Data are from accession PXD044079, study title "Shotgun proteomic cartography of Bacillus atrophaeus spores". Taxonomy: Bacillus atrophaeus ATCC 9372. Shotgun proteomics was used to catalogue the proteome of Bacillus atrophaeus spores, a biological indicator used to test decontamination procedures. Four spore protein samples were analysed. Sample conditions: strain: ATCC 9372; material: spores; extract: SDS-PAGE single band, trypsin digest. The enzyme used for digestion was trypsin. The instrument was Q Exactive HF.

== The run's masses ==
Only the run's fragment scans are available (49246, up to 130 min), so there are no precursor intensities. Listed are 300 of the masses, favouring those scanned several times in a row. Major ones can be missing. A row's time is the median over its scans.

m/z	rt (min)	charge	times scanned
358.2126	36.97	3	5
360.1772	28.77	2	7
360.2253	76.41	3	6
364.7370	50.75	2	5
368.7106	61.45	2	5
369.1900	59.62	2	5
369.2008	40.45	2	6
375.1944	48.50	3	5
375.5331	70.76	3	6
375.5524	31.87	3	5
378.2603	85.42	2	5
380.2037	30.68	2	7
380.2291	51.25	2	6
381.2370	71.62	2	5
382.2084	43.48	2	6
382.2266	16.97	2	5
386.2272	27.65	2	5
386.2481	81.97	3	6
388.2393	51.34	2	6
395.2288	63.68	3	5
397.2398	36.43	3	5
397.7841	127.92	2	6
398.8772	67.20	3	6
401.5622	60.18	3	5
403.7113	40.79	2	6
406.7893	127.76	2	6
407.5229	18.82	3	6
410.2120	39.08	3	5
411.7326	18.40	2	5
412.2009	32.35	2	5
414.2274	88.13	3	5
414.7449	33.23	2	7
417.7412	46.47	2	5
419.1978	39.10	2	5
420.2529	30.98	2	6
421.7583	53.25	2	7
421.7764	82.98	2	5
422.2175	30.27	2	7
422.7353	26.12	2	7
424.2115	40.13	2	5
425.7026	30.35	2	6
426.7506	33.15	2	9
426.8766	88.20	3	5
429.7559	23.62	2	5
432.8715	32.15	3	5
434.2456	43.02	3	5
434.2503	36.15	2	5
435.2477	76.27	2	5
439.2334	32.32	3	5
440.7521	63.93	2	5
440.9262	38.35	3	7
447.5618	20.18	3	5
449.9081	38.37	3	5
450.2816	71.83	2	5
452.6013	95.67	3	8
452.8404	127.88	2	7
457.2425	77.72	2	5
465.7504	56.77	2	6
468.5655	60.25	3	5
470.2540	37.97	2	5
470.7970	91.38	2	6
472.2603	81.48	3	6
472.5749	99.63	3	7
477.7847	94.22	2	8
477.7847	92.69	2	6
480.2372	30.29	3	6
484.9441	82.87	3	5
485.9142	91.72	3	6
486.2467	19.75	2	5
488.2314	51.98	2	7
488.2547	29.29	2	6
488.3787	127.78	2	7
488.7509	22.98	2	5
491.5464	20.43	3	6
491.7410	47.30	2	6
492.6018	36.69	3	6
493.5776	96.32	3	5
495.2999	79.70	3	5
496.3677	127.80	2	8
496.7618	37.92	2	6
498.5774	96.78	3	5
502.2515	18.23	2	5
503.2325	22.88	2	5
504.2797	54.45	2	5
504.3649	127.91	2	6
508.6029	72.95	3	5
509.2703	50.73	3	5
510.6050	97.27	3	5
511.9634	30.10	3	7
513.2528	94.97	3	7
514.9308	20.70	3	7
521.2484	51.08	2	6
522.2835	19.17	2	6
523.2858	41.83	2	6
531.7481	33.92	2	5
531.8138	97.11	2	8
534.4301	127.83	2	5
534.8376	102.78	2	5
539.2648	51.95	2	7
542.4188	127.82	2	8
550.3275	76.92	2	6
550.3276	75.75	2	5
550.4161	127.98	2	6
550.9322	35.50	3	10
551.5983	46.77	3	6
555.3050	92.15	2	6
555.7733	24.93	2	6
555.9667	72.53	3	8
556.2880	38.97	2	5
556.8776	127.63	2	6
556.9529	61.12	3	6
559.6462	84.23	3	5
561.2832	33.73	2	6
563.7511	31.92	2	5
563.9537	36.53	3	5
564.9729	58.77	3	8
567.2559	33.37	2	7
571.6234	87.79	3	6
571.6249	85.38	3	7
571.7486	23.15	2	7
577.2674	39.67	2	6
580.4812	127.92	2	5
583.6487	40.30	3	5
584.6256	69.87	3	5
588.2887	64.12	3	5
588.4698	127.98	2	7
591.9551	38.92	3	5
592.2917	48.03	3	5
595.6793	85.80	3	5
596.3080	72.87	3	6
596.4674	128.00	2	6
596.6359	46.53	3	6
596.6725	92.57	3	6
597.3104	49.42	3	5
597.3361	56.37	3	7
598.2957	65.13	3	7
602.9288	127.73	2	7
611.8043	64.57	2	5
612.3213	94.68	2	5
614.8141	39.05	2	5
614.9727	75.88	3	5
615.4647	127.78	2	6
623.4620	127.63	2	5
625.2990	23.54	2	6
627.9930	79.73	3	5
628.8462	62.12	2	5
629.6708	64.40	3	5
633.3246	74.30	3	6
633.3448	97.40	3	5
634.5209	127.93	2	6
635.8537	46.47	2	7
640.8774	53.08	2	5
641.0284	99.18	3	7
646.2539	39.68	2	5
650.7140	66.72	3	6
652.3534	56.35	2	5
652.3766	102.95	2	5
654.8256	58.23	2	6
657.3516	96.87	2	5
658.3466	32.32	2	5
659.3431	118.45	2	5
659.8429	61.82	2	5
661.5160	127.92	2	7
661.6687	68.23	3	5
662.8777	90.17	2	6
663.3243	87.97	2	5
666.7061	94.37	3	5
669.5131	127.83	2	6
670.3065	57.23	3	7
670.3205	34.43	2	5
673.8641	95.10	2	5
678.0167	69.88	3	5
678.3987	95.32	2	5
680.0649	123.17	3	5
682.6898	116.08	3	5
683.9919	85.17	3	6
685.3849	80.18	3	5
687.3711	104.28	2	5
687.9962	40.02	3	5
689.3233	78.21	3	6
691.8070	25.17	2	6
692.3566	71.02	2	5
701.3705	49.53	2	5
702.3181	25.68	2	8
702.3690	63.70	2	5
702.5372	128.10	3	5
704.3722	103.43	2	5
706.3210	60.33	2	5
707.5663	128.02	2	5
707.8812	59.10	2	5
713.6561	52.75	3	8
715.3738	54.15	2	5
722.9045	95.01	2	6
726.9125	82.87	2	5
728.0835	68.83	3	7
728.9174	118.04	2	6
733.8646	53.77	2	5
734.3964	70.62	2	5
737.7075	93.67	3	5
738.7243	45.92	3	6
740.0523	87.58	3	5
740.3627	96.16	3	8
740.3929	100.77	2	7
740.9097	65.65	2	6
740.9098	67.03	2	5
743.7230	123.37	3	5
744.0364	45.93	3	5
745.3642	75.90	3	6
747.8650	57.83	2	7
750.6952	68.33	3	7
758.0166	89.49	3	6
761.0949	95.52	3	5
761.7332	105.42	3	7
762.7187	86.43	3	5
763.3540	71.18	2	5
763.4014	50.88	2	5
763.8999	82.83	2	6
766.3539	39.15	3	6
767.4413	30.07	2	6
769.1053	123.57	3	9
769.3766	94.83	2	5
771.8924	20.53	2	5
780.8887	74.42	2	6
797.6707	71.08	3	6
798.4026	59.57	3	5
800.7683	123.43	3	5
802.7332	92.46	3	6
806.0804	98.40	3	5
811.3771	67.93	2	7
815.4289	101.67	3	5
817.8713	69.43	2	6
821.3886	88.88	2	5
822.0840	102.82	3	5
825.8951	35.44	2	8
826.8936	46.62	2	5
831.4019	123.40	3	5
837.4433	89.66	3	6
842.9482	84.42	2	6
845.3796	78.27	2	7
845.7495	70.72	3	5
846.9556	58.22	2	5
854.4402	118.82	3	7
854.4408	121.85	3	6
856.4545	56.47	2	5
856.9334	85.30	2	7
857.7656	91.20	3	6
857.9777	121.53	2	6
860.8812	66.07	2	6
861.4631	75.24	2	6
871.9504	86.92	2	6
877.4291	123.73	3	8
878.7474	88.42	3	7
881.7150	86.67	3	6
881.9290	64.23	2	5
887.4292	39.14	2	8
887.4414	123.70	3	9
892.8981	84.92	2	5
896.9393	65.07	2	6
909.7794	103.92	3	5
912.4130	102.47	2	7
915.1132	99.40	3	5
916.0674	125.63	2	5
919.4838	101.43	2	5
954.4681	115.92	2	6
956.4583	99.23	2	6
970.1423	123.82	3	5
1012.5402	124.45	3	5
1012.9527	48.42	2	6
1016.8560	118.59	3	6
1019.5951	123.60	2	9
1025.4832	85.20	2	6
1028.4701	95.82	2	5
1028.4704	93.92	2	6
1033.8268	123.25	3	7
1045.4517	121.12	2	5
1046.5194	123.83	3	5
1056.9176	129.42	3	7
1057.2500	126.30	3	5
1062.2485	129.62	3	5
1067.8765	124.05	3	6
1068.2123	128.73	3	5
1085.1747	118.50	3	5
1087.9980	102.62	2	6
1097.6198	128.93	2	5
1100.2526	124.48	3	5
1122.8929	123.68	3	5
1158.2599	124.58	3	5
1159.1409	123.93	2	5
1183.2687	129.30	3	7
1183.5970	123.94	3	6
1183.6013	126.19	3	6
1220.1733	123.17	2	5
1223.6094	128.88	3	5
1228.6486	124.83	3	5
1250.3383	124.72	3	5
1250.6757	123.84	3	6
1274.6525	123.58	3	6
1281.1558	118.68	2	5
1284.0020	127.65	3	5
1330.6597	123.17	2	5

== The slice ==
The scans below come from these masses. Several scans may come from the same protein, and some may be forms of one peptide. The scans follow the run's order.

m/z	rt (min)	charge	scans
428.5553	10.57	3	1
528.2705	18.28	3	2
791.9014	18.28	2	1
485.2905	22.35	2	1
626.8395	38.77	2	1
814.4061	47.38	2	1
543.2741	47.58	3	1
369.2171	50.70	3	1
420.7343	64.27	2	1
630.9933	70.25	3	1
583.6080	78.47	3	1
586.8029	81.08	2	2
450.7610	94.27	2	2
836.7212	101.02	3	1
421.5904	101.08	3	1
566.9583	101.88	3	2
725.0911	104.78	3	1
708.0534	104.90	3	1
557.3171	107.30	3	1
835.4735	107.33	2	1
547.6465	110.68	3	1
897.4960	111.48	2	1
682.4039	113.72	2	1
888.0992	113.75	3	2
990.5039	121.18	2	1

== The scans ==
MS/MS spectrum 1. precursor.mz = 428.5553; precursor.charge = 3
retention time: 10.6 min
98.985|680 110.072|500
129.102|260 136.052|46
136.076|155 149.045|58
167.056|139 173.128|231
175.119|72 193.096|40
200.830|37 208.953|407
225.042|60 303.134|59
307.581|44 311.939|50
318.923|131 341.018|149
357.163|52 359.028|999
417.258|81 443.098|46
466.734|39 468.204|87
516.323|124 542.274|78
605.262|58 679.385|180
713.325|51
Annotated peaks:
ion	m/z
y1	175.119
y3	417.258
y4	516.323
y5	679.385
b4	468.204
b5	605.262
b5 2+	303.134
immonium H	110.072
immonium Y	136.076
Best candidate: HQMAHYVNKR (prob. 90%)

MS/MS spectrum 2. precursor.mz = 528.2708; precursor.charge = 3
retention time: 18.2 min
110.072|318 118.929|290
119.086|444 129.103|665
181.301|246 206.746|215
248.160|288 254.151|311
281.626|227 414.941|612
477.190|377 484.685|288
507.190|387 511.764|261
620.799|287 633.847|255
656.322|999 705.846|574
Annotated peaks:
ion	m/z
y2	248.160
y10 2+	620.799
y11 2+	656.322
y12 2+	705.846
y1-H2O	129.103
y8-H2O 2+	511.764
b3-H2O	254.151
Best candidate: ATVAAEDKEEYKTK (prob. 90%)

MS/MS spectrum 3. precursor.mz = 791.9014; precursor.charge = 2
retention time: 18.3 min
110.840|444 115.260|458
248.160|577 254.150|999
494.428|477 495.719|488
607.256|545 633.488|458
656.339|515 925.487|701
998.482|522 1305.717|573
Annotated peaks:
ion	m/z
y2	248.160
y7	925.487
b3-H2O	254.150
Best candidate: ATVAAEDKEEYKTK (prob. 60%); alternatively another sequence or form (prob. 40%)

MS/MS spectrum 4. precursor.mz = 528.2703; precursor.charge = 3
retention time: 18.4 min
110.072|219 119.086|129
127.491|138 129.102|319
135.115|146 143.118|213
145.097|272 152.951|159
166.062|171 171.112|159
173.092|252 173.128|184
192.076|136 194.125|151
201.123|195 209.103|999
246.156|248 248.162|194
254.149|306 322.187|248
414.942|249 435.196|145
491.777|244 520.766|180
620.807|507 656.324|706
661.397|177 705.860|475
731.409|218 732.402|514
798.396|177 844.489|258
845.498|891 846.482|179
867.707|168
Same precursor as scan 2 and at about the same time. Shared peaks include that scan's y2, y10 2+, y11 2+ and y12 2+.
Annotated peaks:
ion	m/z
y2	248.162
y8 2+	520.766
y10 2+	620.807
y11 2+	656.324
y12 2+	705.860
b2	173.092
y1-H2O	129.102
b3-H2O	254.149
a2	145.097
Best candidate: ATVAAEDKEEYKTK (prob. 90%)

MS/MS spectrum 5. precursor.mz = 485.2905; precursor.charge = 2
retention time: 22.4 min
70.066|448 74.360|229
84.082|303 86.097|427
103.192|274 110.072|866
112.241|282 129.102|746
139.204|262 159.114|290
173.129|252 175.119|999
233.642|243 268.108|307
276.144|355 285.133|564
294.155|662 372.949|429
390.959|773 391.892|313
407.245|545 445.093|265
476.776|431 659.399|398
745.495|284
Annotated peaks:
ion	m/z
y1	175.119
y6 2+	407.245
b3	294.155
y5-NH3	659.399
b3-H2O	276.144
a2	129.102
prec-NH3 2+	476.776
immonium H	110.072
Best candidate: GVHVFVRR (prob. 90%)

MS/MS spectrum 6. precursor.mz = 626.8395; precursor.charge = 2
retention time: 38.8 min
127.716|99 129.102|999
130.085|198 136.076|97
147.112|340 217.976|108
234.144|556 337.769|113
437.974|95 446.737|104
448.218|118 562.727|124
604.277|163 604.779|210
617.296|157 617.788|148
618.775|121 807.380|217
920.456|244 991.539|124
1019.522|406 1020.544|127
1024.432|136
Annotated peaks:
ion	m/z
y1	147.112
y2	234.144
b6	807.380
b7	920.456
b8	1019.522
y1-H2O	129.102
y1-NH3	130.085
a8	991.539
Best candidate: MKDRFELVSK (prob. 90%)

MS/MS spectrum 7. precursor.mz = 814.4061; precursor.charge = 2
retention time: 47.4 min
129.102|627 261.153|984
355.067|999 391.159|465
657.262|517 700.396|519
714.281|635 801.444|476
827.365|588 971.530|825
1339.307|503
Annotated peaks:
ion	m/z
y2	261.153
y6	700.396
y7	801.444
b3	391.159
b5	657.262
b6	714.281
b7	827.365
y1-H2O	129.102
Best candidate: FNEEHGITPQTINK (prob. 90%)

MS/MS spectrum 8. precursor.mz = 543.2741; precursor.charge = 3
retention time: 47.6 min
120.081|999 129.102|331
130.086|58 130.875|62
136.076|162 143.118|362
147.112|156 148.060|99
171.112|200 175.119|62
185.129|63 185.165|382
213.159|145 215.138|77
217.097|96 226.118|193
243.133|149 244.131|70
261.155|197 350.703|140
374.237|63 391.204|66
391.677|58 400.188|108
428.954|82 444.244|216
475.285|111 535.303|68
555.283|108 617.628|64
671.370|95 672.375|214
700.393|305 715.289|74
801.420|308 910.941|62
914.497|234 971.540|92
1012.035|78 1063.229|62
Annotated peaks:
ion	m/z
y1	147.112
y2	261.155
y3	374.237
y4	475.285
y6	700.393
y6 2+	350.703
y9	971.540
y1-H2O	129.102
y1-NH3	130.086
y2-NH3	244.131
immonium F	120.081
Best candidate: FNEEHGITPQTINK (prob. 90%)

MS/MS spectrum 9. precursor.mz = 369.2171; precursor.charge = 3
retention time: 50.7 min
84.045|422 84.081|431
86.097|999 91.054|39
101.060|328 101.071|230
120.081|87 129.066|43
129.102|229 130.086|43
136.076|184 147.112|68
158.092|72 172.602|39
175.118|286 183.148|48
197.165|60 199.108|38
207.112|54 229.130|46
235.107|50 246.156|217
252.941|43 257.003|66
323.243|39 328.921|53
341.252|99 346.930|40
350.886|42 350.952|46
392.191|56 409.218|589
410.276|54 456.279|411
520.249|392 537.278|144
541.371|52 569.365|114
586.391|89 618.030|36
Annotated peaks:
ion	m/z
y1	175.118
y2	246.156
y3	409.218
y4	537.278
b3	341.252
b4	456.279
b5	569.365
y1-NH3	158.092
y2-NH3	229.130
y3-NH3	392.191
y4-NH3	520.249
b3-H2O	323.243
a5	541.371
YA-CO internal	207.112
YA internal	235.107
immonium Q-NH3	84.045
immonium K-NH3	84.081
immonium L/I	86.097
immonium Q	101.071
immonium Y	136.076
Best candidate: KLVDIQYAR (prob. 99%)

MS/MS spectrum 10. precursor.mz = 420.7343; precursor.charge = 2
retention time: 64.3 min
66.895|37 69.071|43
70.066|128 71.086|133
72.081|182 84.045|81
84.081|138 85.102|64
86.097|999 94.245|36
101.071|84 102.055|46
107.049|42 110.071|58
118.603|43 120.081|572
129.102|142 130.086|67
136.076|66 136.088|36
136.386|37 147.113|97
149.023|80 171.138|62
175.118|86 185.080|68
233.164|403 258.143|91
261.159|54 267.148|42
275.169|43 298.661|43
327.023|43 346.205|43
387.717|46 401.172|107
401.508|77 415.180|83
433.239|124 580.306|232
Annotated peaks:
ion	m/z
y1	147.113
y2	275.169
y3	346.205
y4	433.239
y5	580.306
b2	261.159
y1-H2O	129.102
y1-NH3	130.086
y2-NH3	258.143
a2	233.164
immonium Q-NH3	84.045
immonium K-NH3	84.081
immonium L/I	86.097
immonium Q	101.071
immonium F	120.081
Best candidate: LFFSAQK (prob. 99%)

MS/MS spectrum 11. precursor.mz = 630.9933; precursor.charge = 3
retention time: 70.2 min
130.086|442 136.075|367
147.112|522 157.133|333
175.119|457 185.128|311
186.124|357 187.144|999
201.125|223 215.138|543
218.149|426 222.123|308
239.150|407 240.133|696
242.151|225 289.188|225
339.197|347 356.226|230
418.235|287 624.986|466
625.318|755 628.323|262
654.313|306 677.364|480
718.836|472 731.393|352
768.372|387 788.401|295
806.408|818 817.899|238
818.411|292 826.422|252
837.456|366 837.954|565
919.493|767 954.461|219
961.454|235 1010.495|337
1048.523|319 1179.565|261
Annotated peaks:
ion	m/z
y1	147.112
y2	218.149
y3	289.188
y4	418.235
y6	677.364
y7	806.408
y8	919.493
y9	1048.523
y10	1179.565
y11 2+	654.313
y12 2+	718.836
y13 2+	768.372
y14 2+	817.899
b3	356.226
y1-NH3	130.086
y2-NH3	201.125
y7-H2O	788.401
b2-H2O	239.150
b2-NH3	240.133
b3-NH3	339.197
b7-NH3	826.422
b8-H2O	954.461
prec-H2O 3+	624.986
prec-NH3 3+	625.318
Best candidate: QKVVEQMELEMKEAAK (prob. 99%)

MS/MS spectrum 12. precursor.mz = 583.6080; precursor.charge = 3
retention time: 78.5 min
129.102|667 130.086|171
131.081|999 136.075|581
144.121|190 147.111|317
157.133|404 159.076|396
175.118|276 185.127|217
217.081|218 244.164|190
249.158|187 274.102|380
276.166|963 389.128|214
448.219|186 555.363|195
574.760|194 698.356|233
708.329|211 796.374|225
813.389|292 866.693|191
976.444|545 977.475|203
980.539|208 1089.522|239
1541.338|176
Annotated peaks:
ion	m/z
y1	175.118
y2	276.166
y6	698.356
y7	813.389
y8	976.444
y9	1089.522
b2	159.076
b3	274.102
a2	131.081
DT internal	217.081
DTGD internal	389.128
immonium Y	136.075
Best candidate: SADTGDILYDHLGDTR (prob. 99%)

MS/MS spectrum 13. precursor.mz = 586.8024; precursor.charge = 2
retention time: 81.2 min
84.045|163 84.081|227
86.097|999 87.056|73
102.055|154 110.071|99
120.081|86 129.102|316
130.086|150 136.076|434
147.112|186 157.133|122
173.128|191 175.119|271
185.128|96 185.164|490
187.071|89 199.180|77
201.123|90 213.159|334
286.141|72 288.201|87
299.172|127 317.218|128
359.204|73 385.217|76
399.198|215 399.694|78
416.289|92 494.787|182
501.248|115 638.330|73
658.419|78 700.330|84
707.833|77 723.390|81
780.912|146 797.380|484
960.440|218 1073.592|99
Annotated peaks:
ion	m/z
y1	147.112
y6	700.330
y7	797.380
y7 2+	399.198
y8	960.440
b2	213.159
y1-H2O	129.102
y1-NH3	130.086
a2	185.164
EG internal	187.071
immonium E-H2O	84.045
immonium K-NH3	84.081
immonium L/I	86.097
immonium E	102.055
immonium F	120.081
immonium Y	136.076
Best candidate: IVYPGFEGYK (prob. 90%)

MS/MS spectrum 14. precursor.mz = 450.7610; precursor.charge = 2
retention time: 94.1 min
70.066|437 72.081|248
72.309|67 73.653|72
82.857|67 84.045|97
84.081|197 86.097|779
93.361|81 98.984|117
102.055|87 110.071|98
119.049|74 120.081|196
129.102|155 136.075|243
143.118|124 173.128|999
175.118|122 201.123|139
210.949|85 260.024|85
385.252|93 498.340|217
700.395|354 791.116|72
Annotated peaks:
ion	m/z
y1	175.118
y3	385.252
y4	498.340
y6	700.395
b2	201.123
a2	173.128
immonium P	70.066
immonium L/I	86.097
Best candidate: SLSDLLPR (prob. 99%)

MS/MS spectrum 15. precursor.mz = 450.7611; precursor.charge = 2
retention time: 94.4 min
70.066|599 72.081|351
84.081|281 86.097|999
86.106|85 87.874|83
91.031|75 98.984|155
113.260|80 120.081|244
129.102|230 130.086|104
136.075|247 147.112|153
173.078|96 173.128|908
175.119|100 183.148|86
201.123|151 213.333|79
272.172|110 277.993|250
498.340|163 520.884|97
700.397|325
Same precursor as scan 14 and at about the same time. The peaks in common include that scan's b2, y1, y4 and y6.
Annotated peaks:
ion	m/z
y1	175.119
y2	272.172
y4	498.340
y6	700.397
b2	201.123
a2	173.128
immonium P	70.066
immonium L/I	86.097
Best candidate: SLSDLLPR (prob. 99%)

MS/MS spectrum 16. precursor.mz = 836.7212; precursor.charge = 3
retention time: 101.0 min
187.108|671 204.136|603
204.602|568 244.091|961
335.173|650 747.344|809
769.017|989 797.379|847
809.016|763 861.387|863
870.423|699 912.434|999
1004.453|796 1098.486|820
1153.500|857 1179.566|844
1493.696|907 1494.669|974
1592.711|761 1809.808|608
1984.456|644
Annotated peaks:
ion	m/z
y2	204.136
y3	335.173
y7	870.423
y10	1179.566
y13	1493.696
y13 2+	747.344
y15 2+	861.387
y18 2+	1004.453
b2	187.108
QD internal	244.091
Best candidate: SVQDAGQTEVAQDTAHYIQMMGK (prob. 90%)

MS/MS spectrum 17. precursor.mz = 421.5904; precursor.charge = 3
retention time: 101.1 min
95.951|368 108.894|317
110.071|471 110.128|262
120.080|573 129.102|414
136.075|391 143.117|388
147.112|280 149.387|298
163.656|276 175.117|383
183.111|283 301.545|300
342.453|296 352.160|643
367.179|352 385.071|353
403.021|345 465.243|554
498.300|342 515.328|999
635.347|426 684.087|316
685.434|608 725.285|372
Annotated peaks:
ion	m/z
y1	175.117
y4	515.328
y6	685.434
b3	352.160
b4	465.243
b6	635.347
y4-NH3	498.300
immonium H	110.071
Best candidate: HDVLIGINLLR (prob. 99%)

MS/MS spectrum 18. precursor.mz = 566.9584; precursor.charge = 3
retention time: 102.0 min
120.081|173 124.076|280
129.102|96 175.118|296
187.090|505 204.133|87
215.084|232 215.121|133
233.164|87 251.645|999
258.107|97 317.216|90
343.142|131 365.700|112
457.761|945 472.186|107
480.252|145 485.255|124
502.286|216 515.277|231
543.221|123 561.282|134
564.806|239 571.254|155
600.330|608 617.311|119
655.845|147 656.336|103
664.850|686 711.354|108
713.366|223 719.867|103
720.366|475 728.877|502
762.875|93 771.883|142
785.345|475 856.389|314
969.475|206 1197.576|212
Annotated peaks: -
Best candidate: none found

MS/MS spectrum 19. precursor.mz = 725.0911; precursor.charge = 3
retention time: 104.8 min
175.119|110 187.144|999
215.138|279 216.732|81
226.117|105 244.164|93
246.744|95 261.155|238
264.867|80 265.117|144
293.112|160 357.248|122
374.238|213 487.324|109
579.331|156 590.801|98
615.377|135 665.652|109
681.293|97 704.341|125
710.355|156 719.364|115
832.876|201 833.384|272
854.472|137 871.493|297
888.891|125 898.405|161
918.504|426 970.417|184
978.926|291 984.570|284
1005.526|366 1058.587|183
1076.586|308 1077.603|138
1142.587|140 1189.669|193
Annotated peaks:
ion	m/z
y2	261.155
y3	374.238
y4	487.324
y4 2+	244.164
y5	615.377
y7	871.493
y8	984.570
b10	1076.586
b11	1189.669
y7-NH3	854.472
b10-H2O	1058.587
Best candidate: KPVVISTYSTLLQQQILNK (prob. 90%)

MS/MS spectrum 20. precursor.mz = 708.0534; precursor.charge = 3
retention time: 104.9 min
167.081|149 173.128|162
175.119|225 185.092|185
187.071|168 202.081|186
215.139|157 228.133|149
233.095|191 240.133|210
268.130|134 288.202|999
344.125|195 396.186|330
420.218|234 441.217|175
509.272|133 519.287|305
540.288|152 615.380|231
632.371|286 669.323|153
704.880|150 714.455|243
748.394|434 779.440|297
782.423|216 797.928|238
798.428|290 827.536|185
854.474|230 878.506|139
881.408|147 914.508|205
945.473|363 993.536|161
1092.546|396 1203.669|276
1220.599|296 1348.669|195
Annotated peaks:
ion	m/z
y1	175.119
y4	420.218
y5	519.287
y6	632.371
y7	779.440
y8	878.506
y9	993.536
y11	1203.669
Best candidate: EAKEYGLKPLDVFLVSASR (prob. 90%); alternatively EGVQLVSGGTDNHLVLVDLR isolated at M+1 (prob. 5%)
Likely also present: EMTVSNIQQFYLEVHER, charge 3, m/z 708.35; its peaks: y3 441.217, y4 540.288, y7 945.473, y8 1092.546, y9 1220.599, y10 1348.669

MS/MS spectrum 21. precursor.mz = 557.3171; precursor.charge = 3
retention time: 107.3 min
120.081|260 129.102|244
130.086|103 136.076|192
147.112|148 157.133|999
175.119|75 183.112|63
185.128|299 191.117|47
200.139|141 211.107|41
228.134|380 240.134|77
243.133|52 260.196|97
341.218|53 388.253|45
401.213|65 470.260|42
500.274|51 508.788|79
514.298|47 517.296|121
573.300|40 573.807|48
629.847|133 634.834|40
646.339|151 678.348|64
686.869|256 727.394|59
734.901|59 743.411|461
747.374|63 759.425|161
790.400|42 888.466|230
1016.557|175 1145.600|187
Annotated peaks:
ion	m/z
y1	147.112
y2	260.196
y3	388.253
y4	517.296
y5	646.339
y6	759.425
y7	888.466
y8	1016.557
y8 2+	508.788
y9	1145.600
y9 2+	573.300
y10 2+	629.847
y11 2+	686.869
y12 2+	743.411
b2	185.128
y1-H2O	129.102
y1-NH3	130.086
y4-NH3	500.274
y12-NH3 2+	734.901
a2	157.133
LN-CO internal	200.139
LN internal	228.134
IE internal	243.133
ILN internal	341.218
LNIE internal	470.260
y9 2+ isotope	573.807
Best candidate: AILNIEKELEEQLK (prob. 99%)

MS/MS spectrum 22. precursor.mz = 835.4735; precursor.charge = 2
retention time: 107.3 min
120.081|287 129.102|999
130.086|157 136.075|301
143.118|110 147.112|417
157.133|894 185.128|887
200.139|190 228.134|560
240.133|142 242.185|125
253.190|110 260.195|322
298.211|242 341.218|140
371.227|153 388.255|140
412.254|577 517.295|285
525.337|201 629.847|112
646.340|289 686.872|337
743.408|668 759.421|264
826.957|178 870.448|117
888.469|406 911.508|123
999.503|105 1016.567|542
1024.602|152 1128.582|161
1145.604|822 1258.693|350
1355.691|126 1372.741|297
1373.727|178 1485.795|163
Same neutral mass as scan 21, at another charge and at about the same time. The peaks in common include scan 21's y5, y6, y7, y8, y9, y10 2+, y11 2+ and y12 2+.
Annotated peaks:
ion	m/z
y1	147.112
y2	260.195
y3	388.255
y4	517.295
y5	646.340
y6	759.421
y7	888.469
y8	1016.567
y9	1145.604
y10	1258.693
y10 2+	629.847
y11	1372.741
y11 2+	686.872
y12	1485.795
y12 2+	743.408
b2	185.128
b3	298.211
b4	412.254
b5	525.337
b8	911.508
b9	1024.602
y1-H2O	129.102
y1-NH3	130.086
y2-H2O	242.185
y3-NH3	371.227
y7-H2O	870.448
y9-NH3	1128.582
y11-NH3	1355.691
a2	157.133
prec-NH3 2+	826.957
LN-CO internal	200.139
LN internal	228.134
ILN internal	341.218
Best candidate: AILNIEKELEEQLK (prob. 99%)

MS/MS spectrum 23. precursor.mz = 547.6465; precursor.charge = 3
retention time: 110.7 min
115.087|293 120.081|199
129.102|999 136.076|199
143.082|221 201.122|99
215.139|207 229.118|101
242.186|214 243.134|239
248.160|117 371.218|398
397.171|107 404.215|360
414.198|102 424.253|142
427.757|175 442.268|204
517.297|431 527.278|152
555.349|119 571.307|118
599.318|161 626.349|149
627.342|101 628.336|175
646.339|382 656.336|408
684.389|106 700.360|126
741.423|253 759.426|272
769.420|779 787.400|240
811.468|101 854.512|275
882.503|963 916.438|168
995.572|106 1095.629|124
Annotated peaks:
ion	m/z
y4	404.215
y5	517.297
y6	646.339
y7	759.426
b2	143.082
b6	656.336
b7	769.420
b8	882.503
y6-H2O	628.336
y8-H2O 2+	427.757
a2	115.087
a7	741.423
a8	854.512
DL-CO internal	201.122
EL-CO internal	215.139
DL internal	229.118
LK internal	242.186
EL internal	243.134
ELKA internal	442.268
Best candidate: AAELRDLLLELKAEG (prob. 99%)
Likely also present: QGVEIVVESTGFFTK, charge 3, m/z 547.62; its peaks: y2 248.160, b4 414.198, y5 599.318, b6 626.349, y7 787.400, y8 916.438

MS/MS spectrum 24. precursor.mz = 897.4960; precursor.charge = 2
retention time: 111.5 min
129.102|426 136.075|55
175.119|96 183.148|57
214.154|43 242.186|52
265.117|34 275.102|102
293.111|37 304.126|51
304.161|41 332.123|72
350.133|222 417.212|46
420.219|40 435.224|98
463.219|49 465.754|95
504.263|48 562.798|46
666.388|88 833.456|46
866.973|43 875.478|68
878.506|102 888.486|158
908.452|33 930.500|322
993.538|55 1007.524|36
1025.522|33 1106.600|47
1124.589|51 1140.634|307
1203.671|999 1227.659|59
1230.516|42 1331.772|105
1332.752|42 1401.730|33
Against scan 20, this peptide measures about 328.16 Da lighter. Recurring here: that scan's y1, y4, y8, y9 and y11.
Annotated peaks:
ion	m/z
y1	175.119
y4	420.219
y8	878.506
y9	993.538
y11	1203.671
y12	1331.772
y12 2+	666.388
b2	293.111
b3	350.133
b4	463.219
b2-H2O	275.102
b3-H2O	332.123
a2	265.117
a4	435.224
prec-H2O 2+	888.486
LK internal	242.186
immonium Y	136.075
Best candidate: EYGLKPLDVFLVSASR (prob. 99%)

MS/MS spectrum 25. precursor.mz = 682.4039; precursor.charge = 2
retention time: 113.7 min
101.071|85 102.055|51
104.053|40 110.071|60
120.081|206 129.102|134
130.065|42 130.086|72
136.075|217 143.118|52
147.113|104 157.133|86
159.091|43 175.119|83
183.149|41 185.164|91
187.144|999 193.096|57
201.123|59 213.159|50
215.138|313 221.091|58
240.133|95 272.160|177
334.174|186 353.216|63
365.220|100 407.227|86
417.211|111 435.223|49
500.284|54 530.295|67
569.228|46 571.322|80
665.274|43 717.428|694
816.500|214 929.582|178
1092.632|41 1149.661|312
Annotated peaks:
ion	m/z
y1	147.113
y3	365.220
y7	717.428
y8	816.500
y9	929.582
y10	1092.632
y11	1149.661
b2	215.138
b3	272.160
b4	435.223
y1-H2O	129.102
y1-NH3	130.086
y2-NH3	201.123
b4-H2O	417.211
b5-H2O	530.295
a2	187.144
a4	407.227
LV-CO internal	185.164
GY-CO internal	193.096
LV internal	213.159
GY internal	221.091
PAA internal	240.133
IGY internal	334.174
PAAL internal	353.216
PAALF internal	500.284
PAALFA internal	571.322
immonium F	120.081
immonium Y	136.075
Best candidate: TIGYLVPAALFAK (prob. 99%)

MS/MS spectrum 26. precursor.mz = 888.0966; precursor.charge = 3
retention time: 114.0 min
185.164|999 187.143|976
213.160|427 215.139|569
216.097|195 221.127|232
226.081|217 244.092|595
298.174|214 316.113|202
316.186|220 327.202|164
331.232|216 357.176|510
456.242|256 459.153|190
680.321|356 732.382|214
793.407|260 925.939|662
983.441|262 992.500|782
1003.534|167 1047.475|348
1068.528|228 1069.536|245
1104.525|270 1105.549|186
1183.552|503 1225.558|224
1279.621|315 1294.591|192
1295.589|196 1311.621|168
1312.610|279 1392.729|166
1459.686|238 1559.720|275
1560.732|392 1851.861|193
Annotated peaks:
ion	m/z
y3	331.232
y10	1279.621
y11	1392.729
y15 2+	925.939
y17 2+	1047.475
y20 2+	1225.558
b2	213.160
b3	327.202
b4	456.242
a2	185.164
INE internal	357.176
PDMD internal	459.153
Best candidate: VINELENPDMDLSKEYMYFLAK (prob. 90%)
Likely also present: TITFQDFQLSSDLMK, charge 2, m/z 887.44; its peaks: b2 215.139, b3 316.186, y6 680.321, y7 793.407, y9 1068.528, y10 1183.552, y11 1311.621

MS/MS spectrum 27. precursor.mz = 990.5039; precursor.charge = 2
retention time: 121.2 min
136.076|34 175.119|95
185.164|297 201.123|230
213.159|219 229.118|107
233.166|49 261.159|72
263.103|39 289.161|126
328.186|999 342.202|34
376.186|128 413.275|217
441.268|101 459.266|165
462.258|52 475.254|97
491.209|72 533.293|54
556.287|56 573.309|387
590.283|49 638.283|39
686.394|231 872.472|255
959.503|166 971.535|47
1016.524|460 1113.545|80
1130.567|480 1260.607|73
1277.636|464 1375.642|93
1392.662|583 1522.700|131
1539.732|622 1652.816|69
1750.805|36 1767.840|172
Annotated peaks:
ion	m/z
y1	175.119
y2	289.161
y4	459.266
y5	573.309
y6	686.394
y7	872.472
y8	959.503
y9	1016.524
y10	1130.567
y11	1277.636
y12	1392.662
y13	1539.732
y14	1652.816
y15	1767.840
b2	213.159
b3	328.186
b4	441.268
y5-NH3	556.287
y10-NH3	1113.545
y11-NH3	1260.607
y12-NH3	1375.642
y13-NH3	1522.700
y15-NH3	1750.805
a2	185.164
a4	413.275
DI-CO internal	201.123
DI internal	229.118
IF-CO internal	233.166
IF internal	261.159
FD internal	263.103
DIF internal	376.186
VDIF internal	475.254
DIFD internal	491.209
Best candidate: IVDIFDFNGSWINGLNR (prob. 99%)

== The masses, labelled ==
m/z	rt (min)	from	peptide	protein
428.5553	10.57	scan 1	HQMAHYVNKR	GTP-binding protein YqeH (A0ABM5LZ54)
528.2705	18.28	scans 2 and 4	ATVAAEDKEEYKTK	uvrB
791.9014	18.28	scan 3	ATVAAEDKEEYKTK (uncertain)	uvrB, if the peptide is right
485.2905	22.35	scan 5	GVHVFVRR	GTP-binding protein YqeH (A0ABM5LZ54)
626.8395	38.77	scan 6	MKDRFELVSK	uvrB
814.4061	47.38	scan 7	FNEEHGITPQTINK	uvrB
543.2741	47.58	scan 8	FNEEHGITPQTINK	uvrB
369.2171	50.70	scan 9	KLVDIQYAR	uvrB
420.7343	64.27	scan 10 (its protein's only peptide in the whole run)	LFFSAQK	Methyltransferase domain-containing protein (A0ABM5LZC1) (rests on one peptide)
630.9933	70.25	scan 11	QKVVEQMELEMKEAAK	uvrB
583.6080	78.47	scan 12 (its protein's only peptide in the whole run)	SADTGDILYDHLGDTR	D-alanyl-D-alanine carboxypeptidase (A0ABM5LWW3) (rests on one peptide)
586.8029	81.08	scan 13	IVYPGFEGYK	dinG
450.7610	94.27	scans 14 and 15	SLSDLLPR	dinG
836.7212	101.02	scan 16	SVQDAGQTEVAQDTAHYIQMMGK	dinG
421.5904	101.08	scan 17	HDVLIGINLLR	uvrB
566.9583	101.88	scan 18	unknown	-
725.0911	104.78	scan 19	KPVVISTYSTLLQQQILNK	dinG
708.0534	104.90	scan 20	EAKEYGLKPLDVFLVSASR	GTP-binding protein YqeH (A0ABM5LZ54)
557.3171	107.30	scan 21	AILNIEKELEEQLK	uvrB
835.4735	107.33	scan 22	AILNIEKELEEQLK	uvrB
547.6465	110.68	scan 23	AAELRDLLLELKAEG	uvrB
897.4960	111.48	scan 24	EYGLKPLDVFLVSASR	GTP-binding protein YqeH (A0ABM5LZ54)
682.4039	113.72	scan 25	TIGYLVPAALFAK	dinG
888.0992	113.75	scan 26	VINELENPDMDLSKEYMYFLAK	DGQHR domain-containing protein (A0ABN3ZAB1)
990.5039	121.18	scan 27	IVDIFDFNGSWINGLNR	GTP-binding protein YqeH (A0ABM5LZ54)

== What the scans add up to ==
- Scans 1, 5, 20, 24 and 27: 5 peptides of GTP-binding protein YqeH (BATR1942_11155, A0ABM5LZ54). These scans cover residues 75-91, 124-142, 223-232 and 356-363 of its 366 residues.
- Scans 2, 4, 6, 7, 8, 9, 11, 17, 21, 22 and 23: 8 peptides of UvrABC system protein B (uvrB, A0ABM5M1J6). These scans cover residues 1-10, 175-183, 259-272, 496-506, 577-590, 598-611, 625-640 and 647-661 of its 661 residues. Scan 3 may belong here too.
- Scans 13, 14, 15, 16, 19 and 25: 5 peptides of 3'-5' exonuclease DinG (dinG, A0ABN3ZB45). These scans cover residues 125-134, 248-255, 290-302, 306-324 and 728-750 of its 930 residues.